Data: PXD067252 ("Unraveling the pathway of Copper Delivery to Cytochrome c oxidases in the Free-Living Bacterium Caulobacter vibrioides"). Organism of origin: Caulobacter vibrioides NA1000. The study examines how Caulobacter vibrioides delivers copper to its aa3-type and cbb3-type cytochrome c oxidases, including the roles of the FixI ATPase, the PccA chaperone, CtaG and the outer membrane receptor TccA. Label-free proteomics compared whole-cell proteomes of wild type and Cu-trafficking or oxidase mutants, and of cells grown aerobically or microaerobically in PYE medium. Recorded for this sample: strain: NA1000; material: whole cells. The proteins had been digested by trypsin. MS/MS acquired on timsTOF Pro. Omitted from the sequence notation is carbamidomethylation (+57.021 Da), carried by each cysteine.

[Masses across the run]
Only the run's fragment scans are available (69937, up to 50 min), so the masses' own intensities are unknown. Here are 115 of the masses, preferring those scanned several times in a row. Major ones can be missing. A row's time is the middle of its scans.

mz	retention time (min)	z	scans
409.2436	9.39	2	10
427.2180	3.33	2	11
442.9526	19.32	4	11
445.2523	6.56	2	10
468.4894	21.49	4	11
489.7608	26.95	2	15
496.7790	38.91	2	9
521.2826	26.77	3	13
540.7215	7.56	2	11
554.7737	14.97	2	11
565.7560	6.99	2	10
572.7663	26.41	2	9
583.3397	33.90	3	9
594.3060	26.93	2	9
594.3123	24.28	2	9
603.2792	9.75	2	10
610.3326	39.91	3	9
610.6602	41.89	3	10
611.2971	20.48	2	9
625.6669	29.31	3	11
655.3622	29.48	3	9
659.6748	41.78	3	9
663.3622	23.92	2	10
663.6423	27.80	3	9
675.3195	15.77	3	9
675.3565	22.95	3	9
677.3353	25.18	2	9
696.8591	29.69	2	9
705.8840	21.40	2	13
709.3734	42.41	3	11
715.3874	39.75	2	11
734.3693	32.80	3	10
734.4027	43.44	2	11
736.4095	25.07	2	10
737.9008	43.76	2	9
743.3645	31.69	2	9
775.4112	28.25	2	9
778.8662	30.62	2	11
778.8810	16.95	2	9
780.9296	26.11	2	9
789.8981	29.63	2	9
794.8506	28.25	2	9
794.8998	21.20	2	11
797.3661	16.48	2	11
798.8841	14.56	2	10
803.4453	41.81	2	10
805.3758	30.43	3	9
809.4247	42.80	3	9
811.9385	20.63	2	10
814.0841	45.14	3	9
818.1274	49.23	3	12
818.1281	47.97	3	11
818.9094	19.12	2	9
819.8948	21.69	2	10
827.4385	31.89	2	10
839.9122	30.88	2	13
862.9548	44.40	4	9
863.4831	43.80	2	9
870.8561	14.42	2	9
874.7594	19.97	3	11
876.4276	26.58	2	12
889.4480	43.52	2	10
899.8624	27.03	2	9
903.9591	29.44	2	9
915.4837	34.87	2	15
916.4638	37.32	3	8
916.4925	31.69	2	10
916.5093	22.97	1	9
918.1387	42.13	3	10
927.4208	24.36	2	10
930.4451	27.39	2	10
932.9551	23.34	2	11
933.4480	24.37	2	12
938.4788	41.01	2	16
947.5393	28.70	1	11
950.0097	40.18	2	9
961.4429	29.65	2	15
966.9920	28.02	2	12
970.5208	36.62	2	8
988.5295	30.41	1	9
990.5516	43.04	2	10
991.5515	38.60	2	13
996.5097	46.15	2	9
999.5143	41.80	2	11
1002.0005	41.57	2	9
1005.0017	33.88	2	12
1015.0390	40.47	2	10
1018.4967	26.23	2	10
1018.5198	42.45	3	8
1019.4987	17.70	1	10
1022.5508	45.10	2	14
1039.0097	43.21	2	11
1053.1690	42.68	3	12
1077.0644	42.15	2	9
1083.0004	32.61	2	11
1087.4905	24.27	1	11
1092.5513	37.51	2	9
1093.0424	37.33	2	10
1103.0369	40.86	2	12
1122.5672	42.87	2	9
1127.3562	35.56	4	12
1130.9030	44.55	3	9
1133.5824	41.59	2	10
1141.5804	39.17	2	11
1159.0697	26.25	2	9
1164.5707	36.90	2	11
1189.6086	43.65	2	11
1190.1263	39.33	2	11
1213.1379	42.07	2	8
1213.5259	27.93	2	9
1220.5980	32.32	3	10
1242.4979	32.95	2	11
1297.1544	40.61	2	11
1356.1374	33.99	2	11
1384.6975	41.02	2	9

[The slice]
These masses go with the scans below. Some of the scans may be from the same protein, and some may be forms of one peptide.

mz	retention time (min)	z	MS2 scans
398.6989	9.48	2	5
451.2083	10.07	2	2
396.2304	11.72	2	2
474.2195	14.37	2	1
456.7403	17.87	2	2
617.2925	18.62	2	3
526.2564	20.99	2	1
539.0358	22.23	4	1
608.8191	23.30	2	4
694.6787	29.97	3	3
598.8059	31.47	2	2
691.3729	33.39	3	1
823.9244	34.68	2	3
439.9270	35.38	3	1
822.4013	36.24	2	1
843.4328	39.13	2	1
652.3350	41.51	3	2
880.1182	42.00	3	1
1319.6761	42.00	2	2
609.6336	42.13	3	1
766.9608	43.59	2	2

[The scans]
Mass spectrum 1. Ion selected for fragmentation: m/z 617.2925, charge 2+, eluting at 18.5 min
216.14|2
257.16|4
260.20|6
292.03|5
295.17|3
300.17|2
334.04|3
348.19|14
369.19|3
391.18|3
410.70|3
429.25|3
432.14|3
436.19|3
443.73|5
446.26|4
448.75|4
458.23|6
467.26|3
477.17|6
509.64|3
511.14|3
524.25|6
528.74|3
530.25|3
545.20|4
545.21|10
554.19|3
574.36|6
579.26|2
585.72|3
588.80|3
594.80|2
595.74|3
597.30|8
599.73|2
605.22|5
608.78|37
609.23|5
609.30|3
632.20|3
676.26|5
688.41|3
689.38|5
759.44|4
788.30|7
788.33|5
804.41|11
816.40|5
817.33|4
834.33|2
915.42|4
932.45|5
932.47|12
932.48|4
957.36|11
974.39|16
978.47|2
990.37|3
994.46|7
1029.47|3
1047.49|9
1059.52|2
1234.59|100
Sequence: WDQDDKADLK
Match confidence: 0.99
Source protein: Beta-lactamase family protein (CCNA_00912, A0A0H3C844)
Assignments: 260.20 is y_2; 446.26 is y_4; 458.23 is y_8-NH3++; 524.25 is y_9++; 545.20 is b_4; 574.36 is y_5; 608.78 is precursor-NH3++; 689.38 is y_6; 804.41 is y_7; 932.47 is y_8; 957.36 is b_8-NH3; 974.39 is b_8; 1029.47 is y_9-H2O; 1047.49 is y_9

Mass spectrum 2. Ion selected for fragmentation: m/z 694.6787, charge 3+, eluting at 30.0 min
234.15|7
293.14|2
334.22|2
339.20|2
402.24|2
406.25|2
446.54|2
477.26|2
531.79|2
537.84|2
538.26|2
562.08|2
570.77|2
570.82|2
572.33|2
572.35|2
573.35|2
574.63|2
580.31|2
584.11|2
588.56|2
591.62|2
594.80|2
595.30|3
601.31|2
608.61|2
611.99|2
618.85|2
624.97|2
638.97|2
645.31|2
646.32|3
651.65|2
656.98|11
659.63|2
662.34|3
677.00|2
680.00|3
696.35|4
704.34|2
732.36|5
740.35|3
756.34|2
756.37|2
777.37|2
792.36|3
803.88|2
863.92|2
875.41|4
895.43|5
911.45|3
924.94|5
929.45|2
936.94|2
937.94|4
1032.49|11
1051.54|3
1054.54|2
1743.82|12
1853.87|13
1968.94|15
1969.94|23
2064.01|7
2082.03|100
Sequence: LPQHQAFLDHYCAPAVSK
Match confidence: 0.99
Source protein: Tryptophan halogenase (CCNA_01054, A0A0H3C8I7)
Assignments: 234.15 is y_2; 339.20 is b_3; 572.33 is y_6; 656.98 is y_17+++; 704.34 is y_12++; 732.36 is y_7; 803.88 is y_14++; 875.41 is b_15++; 895.43 is y_8; 924.94 is b_16++; 1032.49 is y_9; 1743.82 is y_15; 1853.87 is y_16-H2O; 1968.94 is y_17; 1969.94 is y_17 isotope; 2082.03 is precursor

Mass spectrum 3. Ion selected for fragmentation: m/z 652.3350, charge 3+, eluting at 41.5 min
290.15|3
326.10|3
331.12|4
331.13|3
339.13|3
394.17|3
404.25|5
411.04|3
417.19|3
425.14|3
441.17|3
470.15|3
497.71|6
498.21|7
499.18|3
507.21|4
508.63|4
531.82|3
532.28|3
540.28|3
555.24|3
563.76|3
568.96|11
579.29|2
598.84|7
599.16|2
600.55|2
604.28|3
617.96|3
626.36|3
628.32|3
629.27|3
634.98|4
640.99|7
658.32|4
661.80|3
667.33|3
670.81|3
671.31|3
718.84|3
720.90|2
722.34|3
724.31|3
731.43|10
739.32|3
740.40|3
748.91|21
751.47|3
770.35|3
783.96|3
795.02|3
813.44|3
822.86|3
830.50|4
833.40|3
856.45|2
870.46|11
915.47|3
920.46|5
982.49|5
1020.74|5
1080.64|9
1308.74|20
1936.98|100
Sequence: QSNEGMIDHIVDLVEKK
Match confidence: 0.99
Source protein: 4-hydroxy-3-methylbut-2-en-1-yl diphosphate synthase (flavodoxin) (ispG, Q9A9W0)
Assignments: 404.25 is y_3; 441.17 is b_4-H2O; 497.71 is b_9-H2O++; 498.21 is b_9-NH3++; 499.18 is b_5-NH3; 531.82 is y_9-H2O++; 604.28 is b_11-NH3++; 661.80 is b_12-NH3++; 731.43 is y_6; 740.40 is y_13-NH3++; 748.91 is y_13++; 813.44 is y_14++; 830.50 is y_7; 870.46 is y_15++; 1080.64 is y_9; 1308.74 is y_11

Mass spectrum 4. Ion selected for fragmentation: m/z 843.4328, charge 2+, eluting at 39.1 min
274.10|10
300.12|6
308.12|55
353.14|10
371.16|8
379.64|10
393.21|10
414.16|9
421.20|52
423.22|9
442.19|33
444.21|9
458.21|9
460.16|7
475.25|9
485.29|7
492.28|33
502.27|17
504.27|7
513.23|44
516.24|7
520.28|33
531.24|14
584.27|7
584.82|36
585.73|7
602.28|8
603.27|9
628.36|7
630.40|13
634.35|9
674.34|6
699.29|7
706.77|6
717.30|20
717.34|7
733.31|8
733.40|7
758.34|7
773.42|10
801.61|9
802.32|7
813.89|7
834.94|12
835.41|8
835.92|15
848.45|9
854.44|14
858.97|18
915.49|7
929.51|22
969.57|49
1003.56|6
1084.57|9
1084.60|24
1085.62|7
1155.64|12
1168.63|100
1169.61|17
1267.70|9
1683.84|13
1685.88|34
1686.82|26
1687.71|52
Sequence: SDAASVADPELTAVLAR
Match confidence: 0.90
Source protein: Beta-lactamase family protein (CCNA_00912, A0A0H3C844)
Assignments: 274.10 is b_3; 414.16 is b_5-H2O; 485.29 is y_9++; 513.23 is b_6-H2O; 531.24 is b_6; 584.27 is b_7-H2O; 602.28 is b_7; 699.29 is b_8-H2O; 717.30 is b_8; 969.57 is y_9; 1084.60 is y_10; 1155.64 is y_11; 1685.88 is precursor

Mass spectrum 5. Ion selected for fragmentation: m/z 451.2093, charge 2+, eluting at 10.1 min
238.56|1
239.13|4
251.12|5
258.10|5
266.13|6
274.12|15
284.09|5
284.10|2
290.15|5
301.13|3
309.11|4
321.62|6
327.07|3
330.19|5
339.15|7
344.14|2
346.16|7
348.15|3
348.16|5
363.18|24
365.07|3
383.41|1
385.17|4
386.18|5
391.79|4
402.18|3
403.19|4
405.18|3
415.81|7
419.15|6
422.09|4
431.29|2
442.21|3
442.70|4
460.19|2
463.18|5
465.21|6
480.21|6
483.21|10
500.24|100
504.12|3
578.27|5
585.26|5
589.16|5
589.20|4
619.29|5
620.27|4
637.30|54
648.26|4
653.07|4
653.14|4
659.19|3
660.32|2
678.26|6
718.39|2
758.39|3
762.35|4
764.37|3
Sequence: TYHHMGR
Match confidence: 0.85
Also possible: anything else [0.15]
Source protein: Tryptophan halogenase (CCNA_01054, A0A0H3C8I7)
Assignments: 301.13 is int(YH); 346.16 is y_3-NH3; 363.18 is y_3; 402.18 is b_3; 442.70 is precursor-NH3++; 483.21 is y_4-NH3; 500.24 is y_4; 620.27 is y_5-NH3; 637.30 is y_5

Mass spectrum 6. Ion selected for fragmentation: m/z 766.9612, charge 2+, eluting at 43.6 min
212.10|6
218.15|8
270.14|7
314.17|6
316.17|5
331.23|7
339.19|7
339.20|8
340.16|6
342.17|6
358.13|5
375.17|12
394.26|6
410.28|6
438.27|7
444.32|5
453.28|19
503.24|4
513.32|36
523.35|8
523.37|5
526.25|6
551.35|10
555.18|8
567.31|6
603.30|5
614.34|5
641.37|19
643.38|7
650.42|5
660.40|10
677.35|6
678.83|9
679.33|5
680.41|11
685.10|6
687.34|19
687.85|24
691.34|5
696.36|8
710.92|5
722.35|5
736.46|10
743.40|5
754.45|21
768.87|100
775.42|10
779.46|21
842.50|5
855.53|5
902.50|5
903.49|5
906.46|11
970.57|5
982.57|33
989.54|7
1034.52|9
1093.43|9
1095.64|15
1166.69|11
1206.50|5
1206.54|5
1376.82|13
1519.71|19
Sequence: VGPIAIEVLQPLQR
Match confidence: 0.99
Source protein: Uncharacterized protein (CCNA_01290, A0A0H3C7S3)
Assignments: 314.17 is int(AIE); 339.20 is int(LQP); 438.27 is b_5; 513.32 is y_4; 551.35 is b_6; 641.37 is y_5; 680.41 is b_7; 754.45 is y_6; 779.46 is b_8; 982.57 is y_8; 1095.64 is y_9; 1166.69 is y_10; 1376.82 is y_12

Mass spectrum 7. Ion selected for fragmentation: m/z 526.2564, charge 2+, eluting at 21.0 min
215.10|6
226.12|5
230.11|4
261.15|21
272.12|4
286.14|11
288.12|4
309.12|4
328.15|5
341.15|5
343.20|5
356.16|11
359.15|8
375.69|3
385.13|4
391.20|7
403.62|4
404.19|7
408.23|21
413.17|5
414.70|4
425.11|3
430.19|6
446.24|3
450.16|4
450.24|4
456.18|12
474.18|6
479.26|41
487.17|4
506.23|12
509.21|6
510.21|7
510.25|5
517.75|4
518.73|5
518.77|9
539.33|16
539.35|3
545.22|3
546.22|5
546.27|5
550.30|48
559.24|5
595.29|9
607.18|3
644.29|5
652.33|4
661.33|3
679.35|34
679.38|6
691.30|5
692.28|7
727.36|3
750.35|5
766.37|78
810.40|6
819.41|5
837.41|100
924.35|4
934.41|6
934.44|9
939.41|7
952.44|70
Sequence: VDASEAAFNK
Match confidence: 0.99
Source protein: Beta-lactamase, type II (CCNA_02223, A0A0H3C8I8)
Assignments: 215.10 is b_2; 261.15 is y_2; 286.14 is b_3; 288.12 is int(ASE); 359.15 is int(ASEA); 391.20 is y_3-NH3; 404.19 is int(AAFN); 408.23 is y_3; 479.26 is y_4; 550.30 is y_5; 644.29 is b_7; 661.33 is y_6-H2O; 679.35 is y_6; 766.37 is y_7; 819.41 is y_8-H2O; 837.41 is y_8; 934.44 is y_9-H2O; 952.44 is y_9

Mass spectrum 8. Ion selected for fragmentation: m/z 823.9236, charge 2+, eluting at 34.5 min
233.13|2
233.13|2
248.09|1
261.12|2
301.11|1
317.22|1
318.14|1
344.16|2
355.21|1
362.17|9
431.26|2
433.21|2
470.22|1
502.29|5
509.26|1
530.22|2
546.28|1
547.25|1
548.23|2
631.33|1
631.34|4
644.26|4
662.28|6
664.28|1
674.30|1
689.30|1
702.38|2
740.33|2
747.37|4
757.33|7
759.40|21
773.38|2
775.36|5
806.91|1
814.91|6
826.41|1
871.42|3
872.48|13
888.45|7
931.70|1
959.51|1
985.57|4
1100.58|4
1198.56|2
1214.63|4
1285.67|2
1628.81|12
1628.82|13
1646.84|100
Sequence: PYTANDLIGAEAGGAVK
Match confidence: 0.99
Source protein: Glycerol-3-phosphate dehydrogenase [NAD(P)+] (gpsA, P58141)
Assignments: 233.13 is a_2; 261.12 is b_2; 301.11 is int(AND); 317.22 is y_3; 344.16 is b_3-H2O; 362.17 is b_3; 431.26 is y_5; 433.21 is b_4; 502.29 is y_6; 530.22 is b_5-NH3; 547.25 is b_5; 631.34 is y_7; 644.26 is b_6-H2O; 662.28 is b_6; 702.38 is y_8; 747.37 is a_7; 759.40 is y_9; 775.36 is b_7; 814.91 is precursor-H2O++; 871.42 is b_8-NH3; 872.48 is y_10; 888.45 is b_8; 985.57 is y_11; 1100.58 is y_12; 1198.56 is b_12-H2O; 1214.63 is y_13; 1285.67 is y_14; 1646.84 is precursor

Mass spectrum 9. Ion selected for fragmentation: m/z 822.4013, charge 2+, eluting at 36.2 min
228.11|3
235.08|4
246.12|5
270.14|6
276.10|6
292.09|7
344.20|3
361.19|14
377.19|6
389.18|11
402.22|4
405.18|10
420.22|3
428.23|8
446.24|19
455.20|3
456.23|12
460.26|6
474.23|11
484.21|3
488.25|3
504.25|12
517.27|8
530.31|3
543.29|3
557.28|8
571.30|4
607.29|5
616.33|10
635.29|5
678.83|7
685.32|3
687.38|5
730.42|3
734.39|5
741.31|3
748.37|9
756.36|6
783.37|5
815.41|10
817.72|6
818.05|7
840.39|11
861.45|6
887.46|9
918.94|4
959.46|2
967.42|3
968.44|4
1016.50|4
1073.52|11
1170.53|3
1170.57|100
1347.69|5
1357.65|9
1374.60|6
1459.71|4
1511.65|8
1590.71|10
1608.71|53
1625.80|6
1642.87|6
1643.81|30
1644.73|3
Sequence: LSSWPGEAEAVNLDR
Match confidence: 0.99
Source protein: DNA polymerase III, delta' subunit (CCNA_01899, A0A0H3C919)
Assignments: 270.14 is b_3-H2O; 446.24 is a_4; 456.23 is b_4-H2O; 474.23 is b_4; 517.27 is y_4; 571.30 is b_5; 616.33 is y_5; 678.83 is y_12++; 687.38 is y_6; 887.46 is y_8; 1016.50 is y_9; 1073.52 is y_10; 1170.57 is y_11; 1643.81 is precursor

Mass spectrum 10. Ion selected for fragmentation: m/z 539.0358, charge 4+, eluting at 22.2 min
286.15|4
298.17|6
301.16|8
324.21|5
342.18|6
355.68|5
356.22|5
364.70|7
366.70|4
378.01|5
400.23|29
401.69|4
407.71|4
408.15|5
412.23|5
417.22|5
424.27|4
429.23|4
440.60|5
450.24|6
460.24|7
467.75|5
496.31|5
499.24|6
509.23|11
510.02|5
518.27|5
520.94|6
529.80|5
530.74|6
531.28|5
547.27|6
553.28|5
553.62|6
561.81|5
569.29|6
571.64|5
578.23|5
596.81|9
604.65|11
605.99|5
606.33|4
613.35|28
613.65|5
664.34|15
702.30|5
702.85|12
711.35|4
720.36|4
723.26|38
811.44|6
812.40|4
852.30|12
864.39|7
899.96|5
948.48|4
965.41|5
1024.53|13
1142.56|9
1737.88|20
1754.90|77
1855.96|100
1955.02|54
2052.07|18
Sequence: TPVTPPRPDAPPAGAN[+0.9840]GRPGAR
Match confidence: 0.98
Source protein: histidine kinase (CCNA_01239, A0A0H3C621)
Assignments: 286.15 is y_9+++; 298.17 is b_3; 342.18 is y_11+++; 364.70 is y_7++; 366.70 is b_7-NH3++; 400.23 is y_4; 520.94 is y_16+++; 553.28 is y_17+++; 553.62 is y_17+++ isotope; 596.81 is y_13++; 613.35 is y_6; 702.85 is y_15++; 711.35 is y_7-NH3; 1024.53 is y_11; 1737.88 is y_18-NH3; 1754.90 is y_18; 1855.96 is y_19; 1955.02 is y_20; 2052.07 is y_21

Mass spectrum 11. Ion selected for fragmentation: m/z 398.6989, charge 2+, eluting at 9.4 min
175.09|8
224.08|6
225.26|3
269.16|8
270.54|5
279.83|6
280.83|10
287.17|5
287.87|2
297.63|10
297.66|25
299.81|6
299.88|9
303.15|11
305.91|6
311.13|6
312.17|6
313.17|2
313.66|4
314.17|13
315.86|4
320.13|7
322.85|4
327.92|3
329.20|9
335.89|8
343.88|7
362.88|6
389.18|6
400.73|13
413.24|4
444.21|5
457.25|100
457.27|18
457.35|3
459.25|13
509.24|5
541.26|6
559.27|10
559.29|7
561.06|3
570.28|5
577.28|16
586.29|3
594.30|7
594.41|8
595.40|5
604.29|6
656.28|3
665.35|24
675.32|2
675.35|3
Sequence: MAHGAPGR
Match confidence: 0.98
Source protein: DNA polymerase III, delta' subunit (CCNA_01899, A0A0H3C919)
Assignments: 175.09 is a_2; 297.66 is y_6++; 312.17 is y_3-NH3; 329.20 is y_3; 457.25 is y_5; 577.28 is y_6-NH3; 665.35 is y_7

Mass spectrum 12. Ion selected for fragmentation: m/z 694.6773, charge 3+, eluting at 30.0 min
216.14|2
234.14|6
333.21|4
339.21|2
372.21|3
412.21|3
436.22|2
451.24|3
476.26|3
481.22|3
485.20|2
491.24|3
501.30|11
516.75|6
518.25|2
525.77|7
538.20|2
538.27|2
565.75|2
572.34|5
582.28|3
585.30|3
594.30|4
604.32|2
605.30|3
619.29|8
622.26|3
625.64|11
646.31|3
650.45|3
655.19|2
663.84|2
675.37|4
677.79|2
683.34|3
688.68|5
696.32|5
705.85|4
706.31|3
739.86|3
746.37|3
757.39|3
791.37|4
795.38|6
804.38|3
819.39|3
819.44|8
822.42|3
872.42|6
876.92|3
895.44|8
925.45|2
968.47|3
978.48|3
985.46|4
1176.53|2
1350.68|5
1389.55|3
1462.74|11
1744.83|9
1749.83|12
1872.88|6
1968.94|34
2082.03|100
The same precursor as scan 2 and at about the same time. Recurring here: that scan's b_3, y_2, y_6, y_8 and y_17.
Sequence: LPQHQAFLDHYCAPAVSK
Match confidence: 0.99
Source protein: Tryptophan halogenase (CCNA_01054, A0A0H3C8I7)
Assignments: 216.14 is y_2-H2O; 234.14 is y_2; 333.21 is y_3; 339.21 is b_3; 476.26 is b_4; 491.24 is int(PQHQ); 501.30 is y_5; 516.75 is y_9++; 525.77 is b_9++; 565.75 is y_10-NH3++; 572.34 is y_6; 585.30 is b_10-H2O++; 594.30 is b_10++; 604.32 is b_5; 675.37 is b_6; 688.68 is precursor-H2O+++; 739.86 is y_13++; 791.37 is b_13++; 795.38 is y_14-NH3++; 822.42 is b_7; 872.42 is y_15++; 895.44 is y_8; 968.47 is b_17++; 1350.68 is b_11; 1749.83 is b_15; 1968.94 is y_17; 2082.03 is precursor

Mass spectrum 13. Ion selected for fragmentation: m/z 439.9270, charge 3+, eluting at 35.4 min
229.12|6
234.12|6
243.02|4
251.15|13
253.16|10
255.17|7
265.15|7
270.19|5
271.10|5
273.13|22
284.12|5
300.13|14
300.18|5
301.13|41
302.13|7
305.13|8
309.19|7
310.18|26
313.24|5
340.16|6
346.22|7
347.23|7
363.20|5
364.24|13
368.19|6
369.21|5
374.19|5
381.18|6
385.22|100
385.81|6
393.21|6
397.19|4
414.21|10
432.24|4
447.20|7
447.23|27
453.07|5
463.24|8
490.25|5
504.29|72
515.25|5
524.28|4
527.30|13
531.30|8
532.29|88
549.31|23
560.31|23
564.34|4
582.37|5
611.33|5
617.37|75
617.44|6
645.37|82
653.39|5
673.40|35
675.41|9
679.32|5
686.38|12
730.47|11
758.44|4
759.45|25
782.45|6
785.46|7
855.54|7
Sequence: IRDFIILHYK
Match confidence: 0.99
Source protein: Tryptophan halogenase (CCNA_01054, A0A0H3C8I7)
Assignments: 253.16 is b_2-NH3; 270.19 is b_2; 273.13 is int(HY-CO); 301.13 is int(HY); 310.18 is y_2; 364.24 is int(ILH); 368.19 is b_3-NH3; 385.22 is b_3; 414.21 is int(LHY); 447.23 is y_3; 504.29 is a_4; 527.30 is int(ILHY); 532.29 is b_4; 560.31 is y_4; 617.37 is a_5; 645.37 is b_5; 673.40 is y_5

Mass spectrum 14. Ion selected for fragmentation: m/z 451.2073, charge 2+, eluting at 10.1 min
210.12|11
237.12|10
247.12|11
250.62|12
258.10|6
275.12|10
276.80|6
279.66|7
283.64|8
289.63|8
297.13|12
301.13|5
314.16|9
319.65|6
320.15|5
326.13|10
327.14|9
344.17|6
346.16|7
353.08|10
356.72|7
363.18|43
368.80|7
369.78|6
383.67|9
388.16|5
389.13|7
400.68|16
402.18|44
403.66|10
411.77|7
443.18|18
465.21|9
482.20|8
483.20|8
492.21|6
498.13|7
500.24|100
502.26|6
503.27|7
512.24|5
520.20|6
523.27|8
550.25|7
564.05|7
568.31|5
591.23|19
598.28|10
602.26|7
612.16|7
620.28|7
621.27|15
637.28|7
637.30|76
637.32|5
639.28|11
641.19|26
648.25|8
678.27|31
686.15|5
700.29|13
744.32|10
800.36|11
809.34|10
Same precursor as scan 5 and at about the same time. Recurring here: scan 5's b_3, y_3, y_4 and y_5.
Sequence: TYHHMGR
Match confidence: 0.98
Source protein: Tryptophan halogenase (CCNA_01054, A0A0H3C8I7)
Assignments: 250.62 is y_4++; 326.13 is int(HMG); 346.16 is y_3-NH3; 363.18 is y_3; 400.68 is y_6++; 402.18 is b_3; 500.24 is y_4; 620.28 is y_5-NH3; 637.30 is y_5; 800.36 is y_6

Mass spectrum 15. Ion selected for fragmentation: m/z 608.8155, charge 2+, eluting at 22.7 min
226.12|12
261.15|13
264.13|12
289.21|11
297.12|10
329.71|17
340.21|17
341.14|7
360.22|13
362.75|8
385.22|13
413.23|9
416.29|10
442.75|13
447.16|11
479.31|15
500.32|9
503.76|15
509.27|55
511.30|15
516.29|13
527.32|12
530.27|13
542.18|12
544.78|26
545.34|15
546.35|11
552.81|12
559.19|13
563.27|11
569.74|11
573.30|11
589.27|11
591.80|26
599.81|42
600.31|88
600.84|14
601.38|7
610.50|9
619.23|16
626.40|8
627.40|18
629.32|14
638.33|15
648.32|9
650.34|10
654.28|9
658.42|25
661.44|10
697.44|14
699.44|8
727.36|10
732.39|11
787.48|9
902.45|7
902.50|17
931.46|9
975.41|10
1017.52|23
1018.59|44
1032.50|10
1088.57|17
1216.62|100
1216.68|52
Sequence: QADDELEKIR
Match confidence: 0.99
Source protein: Tryptophan halogenase (CCNA_01054, A0A0H3C8I7)
Assignments: 297.12 is b_3-H2O; 329.71 is y_5++; 385.22 is y_6-H2O++; 416.29 is y_3; 442.75 is y_7-H2O++; 509.27 is y_8++; 527.32 is y_4-H2O; 542.18 is b_5-NH3; 544.78 is y_9++; 545.34 is y_4; 559.19 is b_5; 599.81 is precursor-H2O++; 600.31 is precursor-NH3++; 654.28 is b_6-H2O; 658.42 is y_5; 787.48 is y_6; 902.50 is y_7; 1017.52 is y_8; 1088.57 is y_9; 1216.62 is precursor

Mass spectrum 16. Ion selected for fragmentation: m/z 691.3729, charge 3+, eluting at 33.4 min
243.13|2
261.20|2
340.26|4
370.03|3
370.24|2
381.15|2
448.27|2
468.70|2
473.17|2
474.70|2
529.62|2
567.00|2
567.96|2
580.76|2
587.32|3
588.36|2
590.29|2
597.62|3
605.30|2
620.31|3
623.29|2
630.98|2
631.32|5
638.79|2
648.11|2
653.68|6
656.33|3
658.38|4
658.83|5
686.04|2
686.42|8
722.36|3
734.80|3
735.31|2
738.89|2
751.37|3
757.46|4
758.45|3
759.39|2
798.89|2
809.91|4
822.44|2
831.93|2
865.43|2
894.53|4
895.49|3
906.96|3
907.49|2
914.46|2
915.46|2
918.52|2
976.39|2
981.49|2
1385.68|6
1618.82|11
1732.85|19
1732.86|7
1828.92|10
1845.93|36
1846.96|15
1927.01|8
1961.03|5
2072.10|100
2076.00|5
Sequence: ILINTHAHYDHAGGLAQLK
Match confidence: 0.99
Source protein: Beta-lactamase, type II (CCNA_02223, A0A0H3C8I8)
Assignments: 340.26 is b_3; 370.24 is y_3-H2O; 381.15 is int(DHAG); 653.68 is y_18+++; 686.42 is y_7; 722.36 is b_13++; 757.46 is y_8; 759.39 is y_14++; 798.89 is b_15-NH3++; 809.91 is y_15++; 894.53 is y_9; 906.96 is b_17++; 914.46 is y_17-H2O++; 1618.82 is y_15; 1732.86 is y_16; 1828.92 is y_17-NH3; 1845.93 is y_17; 2072.10 is precursor

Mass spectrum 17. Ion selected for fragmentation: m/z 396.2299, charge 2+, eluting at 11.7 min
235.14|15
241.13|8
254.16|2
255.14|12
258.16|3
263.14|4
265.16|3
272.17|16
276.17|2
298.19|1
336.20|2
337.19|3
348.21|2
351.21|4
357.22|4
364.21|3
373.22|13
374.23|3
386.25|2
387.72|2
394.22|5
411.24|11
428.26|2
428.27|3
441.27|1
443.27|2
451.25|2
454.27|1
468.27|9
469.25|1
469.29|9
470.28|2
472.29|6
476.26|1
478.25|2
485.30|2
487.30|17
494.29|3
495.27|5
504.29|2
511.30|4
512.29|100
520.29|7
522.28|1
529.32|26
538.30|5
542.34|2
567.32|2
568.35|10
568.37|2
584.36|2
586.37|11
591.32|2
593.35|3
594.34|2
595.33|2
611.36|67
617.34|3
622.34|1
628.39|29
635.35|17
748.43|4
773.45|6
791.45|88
Sequence: no peptide assigned

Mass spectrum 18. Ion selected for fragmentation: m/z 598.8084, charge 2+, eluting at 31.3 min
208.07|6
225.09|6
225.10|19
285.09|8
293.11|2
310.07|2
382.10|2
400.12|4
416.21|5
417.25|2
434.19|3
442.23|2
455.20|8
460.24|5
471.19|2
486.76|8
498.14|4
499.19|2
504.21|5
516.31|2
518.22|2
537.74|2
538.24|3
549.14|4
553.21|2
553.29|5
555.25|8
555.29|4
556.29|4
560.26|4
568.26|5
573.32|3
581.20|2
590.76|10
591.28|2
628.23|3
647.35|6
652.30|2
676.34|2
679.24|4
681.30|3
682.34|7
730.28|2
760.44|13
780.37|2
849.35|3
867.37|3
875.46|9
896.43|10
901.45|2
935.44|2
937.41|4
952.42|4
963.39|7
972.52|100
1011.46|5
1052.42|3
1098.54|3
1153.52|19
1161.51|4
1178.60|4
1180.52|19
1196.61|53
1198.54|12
Sequence: SHPDLMVLER
Match confidence: 0.99
Source protein: DNA polymerase III, delta' subunit (CCNA_01899, A0A0H3C919)
Assignments: 225.10 is b_2; 417.25 is y_3; 486.76 is y_8++; 516.31 is y_4; 555.29 is y_9++; 647.35 is y_5; 681.30 is b_6; 760.44 is y_6; 780.37 is b_7; 875.46 is y_7; 972.52 is y_8; 1196.61 is precursor

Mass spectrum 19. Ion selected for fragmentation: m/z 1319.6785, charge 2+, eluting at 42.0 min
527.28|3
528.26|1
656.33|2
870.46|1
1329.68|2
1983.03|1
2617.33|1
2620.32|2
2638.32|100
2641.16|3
Sequence: QDVALEPITAAEAPSAGFPEASLTPR
Match confidence: 0.60
Also possible: anything else [0.40]
Source protein: 16S rRNA m5C methyltransferase RsmB (rsmB, A0A0H3C582), if the peptide is right
Assignments: 527.28 is b_5; 656.33 is b_6; 870.46 is y_8; 1329.68 is y_13; 1983.03 is y_20

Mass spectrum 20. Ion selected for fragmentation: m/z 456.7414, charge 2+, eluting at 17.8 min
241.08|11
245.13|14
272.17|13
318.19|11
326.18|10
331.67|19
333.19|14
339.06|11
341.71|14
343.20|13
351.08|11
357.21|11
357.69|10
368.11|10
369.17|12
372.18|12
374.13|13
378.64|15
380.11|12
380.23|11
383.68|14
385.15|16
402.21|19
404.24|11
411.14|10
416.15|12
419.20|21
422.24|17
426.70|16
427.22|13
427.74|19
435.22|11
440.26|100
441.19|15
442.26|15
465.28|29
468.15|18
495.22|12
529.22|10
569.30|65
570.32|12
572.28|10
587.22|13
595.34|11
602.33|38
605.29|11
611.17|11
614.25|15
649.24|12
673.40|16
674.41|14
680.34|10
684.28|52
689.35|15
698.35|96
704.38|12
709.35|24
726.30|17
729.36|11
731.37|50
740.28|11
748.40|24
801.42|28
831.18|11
Sequence: TLEEPPAR
Match confidence: 0.99
Source protein: DNA polymerase III, delta' subunit (CCNA_01899, A0A0H3C919)
Assignments: 326.18 is y_3-NH3; 343.20 is y_3; 440.26 is y_4; 569.30 is y_5; 680.34 is y_6-H2O; 698.35 is y_6

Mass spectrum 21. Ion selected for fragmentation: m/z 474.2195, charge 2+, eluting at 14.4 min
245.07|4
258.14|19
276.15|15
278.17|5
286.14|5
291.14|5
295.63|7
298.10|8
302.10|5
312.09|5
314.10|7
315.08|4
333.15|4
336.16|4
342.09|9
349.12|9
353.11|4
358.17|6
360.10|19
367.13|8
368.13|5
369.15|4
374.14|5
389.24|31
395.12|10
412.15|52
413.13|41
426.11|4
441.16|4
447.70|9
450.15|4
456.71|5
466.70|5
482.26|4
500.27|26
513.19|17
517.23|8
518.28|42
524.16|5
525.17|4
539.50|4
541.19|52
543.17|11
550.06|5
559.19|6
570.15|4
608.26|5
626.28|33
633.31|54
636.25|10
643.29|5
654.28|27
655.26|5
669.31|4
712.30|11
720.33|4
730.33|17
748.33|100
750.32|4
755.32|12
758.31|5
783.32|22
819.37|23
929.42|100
Compared with scan 15, the neutral mass is about 269.19 Da lighter. Recurring here: scan 15's b_5. Shifted by that mass: scan 15's y_6 to 518.28 (y_4 here), y_7 to 633.31 (y_5 here), y_8 to 748.33 (y_6 here), y_9 to 819.37 (y_7 here).
Sequence: QADDELEK
Match confidence: 0.99
Source protein: Tryptophan halogenase (CCNA_01054, A0A0H3C8I7)
Assignments: 245.07 is int(DE); 258.14 is y_2-H2O; 298.10 is b_3-NH3; 302.10 is int(ADD); 342.09 is int(DDE-H2O); 360.10 is int(DDE); 389.24 is y_3; 412.15 is b_4-H2O; 413.13 is b_4-NH3; 500.27 is y_4-H2O; 518.28 is y_4; 541.19 is b_5-H2O; 559.19 is b_5; 633.31 is y_5; 654.28 is b_6-H2O; 655.26 is b_6-NH3; 730.33 is y_6-H2O; 748.33 is y_6; 783.32 is b_7-H2O; 819.37 is y_7

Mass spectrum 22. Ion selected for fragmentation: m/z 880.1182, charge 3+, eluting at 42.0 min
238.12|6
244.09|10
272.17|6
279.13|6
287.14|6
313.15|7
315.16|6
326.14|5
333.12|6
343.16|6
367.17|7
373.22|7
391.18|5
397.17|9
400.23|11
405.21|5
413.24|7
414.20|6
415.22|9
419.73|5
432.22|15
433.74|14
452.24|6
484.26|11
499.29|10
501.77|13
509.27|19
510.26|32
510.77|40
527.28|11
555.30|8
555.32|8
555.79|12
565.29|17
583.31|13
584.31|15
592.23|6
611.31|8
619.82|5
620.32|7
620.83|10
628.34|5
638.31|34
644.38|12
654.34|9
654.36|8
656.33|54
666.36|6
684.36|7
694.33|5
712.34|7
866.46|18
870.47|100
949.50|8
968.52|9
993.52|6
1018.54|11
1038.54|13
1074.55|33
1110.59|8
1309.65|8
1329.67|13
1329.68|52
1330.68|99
Sequence: QDVALEPITAAEAPSAGFPEASLTPR
Match confidence: 0.99
Source protein: 16S rRNA m5C methyltransferase RsmB (rsmB, A0A0H3C582)
Assignments: 272.17 is y_2; 313.15 is int(PSAG); 315.16 is a_3; 326.14 is b_3-NH3; 343.16 is b_3; 373.22 is y_3; 397.17 is b_4-NH3; 413.24 is int(VALE); 414.20 is b_4; 499.29 is a_5; 509.27 is y_9++; 510.26 is b_5-NH3; 527.28 is b_5; 555.32 is y_5-H2O; 583.31 is int(PITAAE); 638.31 is b_6-H2O; 644.38 is y_6; 656.33 is b_6; 866.46 is b_8; 870.47 is y_8; 949.50 is b_9-H2O; 1038.54 is b_10; 1074.55 is y_10; 1309.65 is b_13; 1329.68 is y_13

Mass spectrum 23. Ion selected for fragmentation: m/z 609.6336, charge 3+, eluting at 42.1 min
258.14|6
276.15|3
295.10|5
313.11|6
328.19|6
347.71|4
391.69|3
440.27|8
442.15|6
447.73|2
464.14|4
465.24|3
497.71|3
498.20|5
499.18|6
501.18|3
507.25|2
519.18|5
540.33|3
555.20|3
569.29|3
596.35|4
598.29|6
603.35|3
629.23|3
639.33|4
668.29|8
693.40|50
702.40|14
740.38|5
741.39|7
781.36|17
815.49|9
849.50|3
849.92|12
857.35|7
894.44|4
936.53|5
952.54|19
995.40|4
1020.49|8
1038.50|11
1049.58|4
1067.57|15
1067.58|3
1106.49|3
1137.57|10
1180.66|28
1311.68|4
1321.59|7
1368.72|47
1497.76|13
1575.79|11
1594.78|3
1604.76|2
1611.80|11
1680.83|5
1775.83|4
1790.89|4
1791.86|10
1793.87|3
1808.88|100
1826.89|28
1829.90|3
Compared with scan 3, the neutral mass is about 128.10 Da lighter. Shifted by that mass: that scan's y_7 to 702.40 (y_6 here), y_9 to 952.54 (y_8 here), y_11 to 1180.66 (y_10 here).
Sequence: QSNEGMIDHIVDLVEK
Match confidence: 0.99
Source protein: 4-hydroxy-3-methylbut-2-en-1-yl diphosphate synthase (flavodoxin) (ispG, Q9A9W0)
Assignments: 258.14 is y_2-H2O; 276.15 is y_2; 313.11 is b_3-NH3; 328.19 is int(IVD); 442.15 is b_4-NH3; 465.24 is int(DHIV); 497.71 is b_9-H2O++; 498.20 is b_5-H2O; 499.18 is b_5-NH3; 629.23 is b_6-H2O; 702.40 is y_6; 740.38 is y_13-H2O++; 815.49 is y_7; 849.92 is y_15++; 857.35 is b_8-H2O; 952.54 is y_8; 995.40 is b_9-NH3; 1067.57 is y_9; 1180.66 is y_10; 1311.68 is y_11; 1321.59 is b_12-H2O; 1368.72 is y_12; 1497.76 is y_13; 1594.78 is y_14-NH3; 1611.80 is y_14; 1680.83 is y_15-H2O; 1826.89 is precursor

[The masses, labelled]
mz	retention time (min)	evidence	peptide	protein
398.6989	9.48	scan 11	MAHGAPGR	DNA polymerase III, delta' subunit (A0A0H3C919)
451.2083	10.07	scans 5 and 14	TYHHMGR	Tryptophan halogenase (A0A0H3C8I7)
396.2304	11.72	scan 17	unknown	-
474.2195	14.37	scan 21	QADDELEK	Tryptophan halogenase (A0A0H3C8I7)
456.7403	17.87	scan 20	TLEEPPAR	DNA polymerase III, delta' subunit (A0A0H3C919)
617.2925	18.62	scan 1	WDQDDKADLK	Beta-lactamase family protein (A0A0H3C844)
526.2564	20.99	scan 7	VDASEAAFNK	Beta-lactamase, type II (A0A0H3C8I8)
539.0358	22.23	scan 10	TPVTPPRPDAPPAGAN[+0.9840]GRPGAR	histidine kinase (A0A0H3C621)
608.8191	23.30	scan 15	QADDELEKIR	Tryptophan halogenase (A0A0H3C8I7)
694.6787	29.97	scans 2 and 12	LPQHQAFLDHYCAPAVSK	Tryptophan halogenase (A0A0H3C8I7)
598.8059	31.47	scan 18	SHPDLMVLER	DNA polymerase III, delta' subunit (A0A0H3C919)
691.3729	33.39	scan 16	ILINTHAHYDHAGGLAQLK	Beta-lactamase, type II (A0A0H3C8I8)
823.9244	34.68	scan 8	PYTANDLIGAEAGGAVK	gpsA
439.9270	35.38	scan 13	IRDFIILHYK	Tryptophan halogenase (A0A0H3C8I7)
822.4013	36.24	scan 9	LSSWPGEAEAVNLDR	DNA polymerase III, delta' subunit (A0A0H3C919)
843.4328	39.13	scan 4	SDAASVADPELTAVLAR	Beta-lactamase family protein (A0A0H3C844)
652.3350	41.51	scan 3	QSNEGMIDHIVDLVEKK	ispG
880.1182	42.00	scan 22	QDVALEPITAAEAPSAGFPEASLTPR	rsmB
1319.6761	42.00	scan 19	QDVALEPITAAEAPSAGFPEASLTPR (uncertain)	rsmB, if the peptide is right
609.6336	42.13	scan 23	QSNEGMIDHIVDLVEK	ispG
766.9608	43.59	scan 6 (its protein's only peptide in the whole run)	VGPIAIEVLQPLQR	Uncharacterized protein (A0A0H3C7S3) (rests on one peptide)

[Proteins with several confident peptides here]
- Scans 1 and 4: 2 peptides of Beta-lactamase family protein (CCNA_00912, A0A0H3C844). These scans cover residues 32-58 of its 355 residues.
- Scans 2, 5, 12, 13, 14, 15 and 21: 5 peptides of Tryptophan halogenase (CCNA_01054, A0A0H3C8I7). These scans cover residues 371-388, 449-455 and 480-497 of its 499 residues.
- Scans 3 and 23: 2 peptides of 4-hydroxy-3-methylbut-2-en-1-yl diphosphate synthase (flavodoxin) (ispG, Q9A9W0). These scans cover residues 347-363 of its 383 residues.
- Scans 7 and 16: 2 peptides of Beta-lactamase, type II (CCNA_02223, A0A0H3C8I8). These scans cover residues 91-109 and 268-277 of its 289 residues.
- Scans 9, 11, 18 and 20: 4 peptides of DNA polymerase III, delta' subunit (CCNA_01899, A0A0H3C919). These scans cover residues 86-95, 149-156, 211-218 and 303-317 of its 336 residues.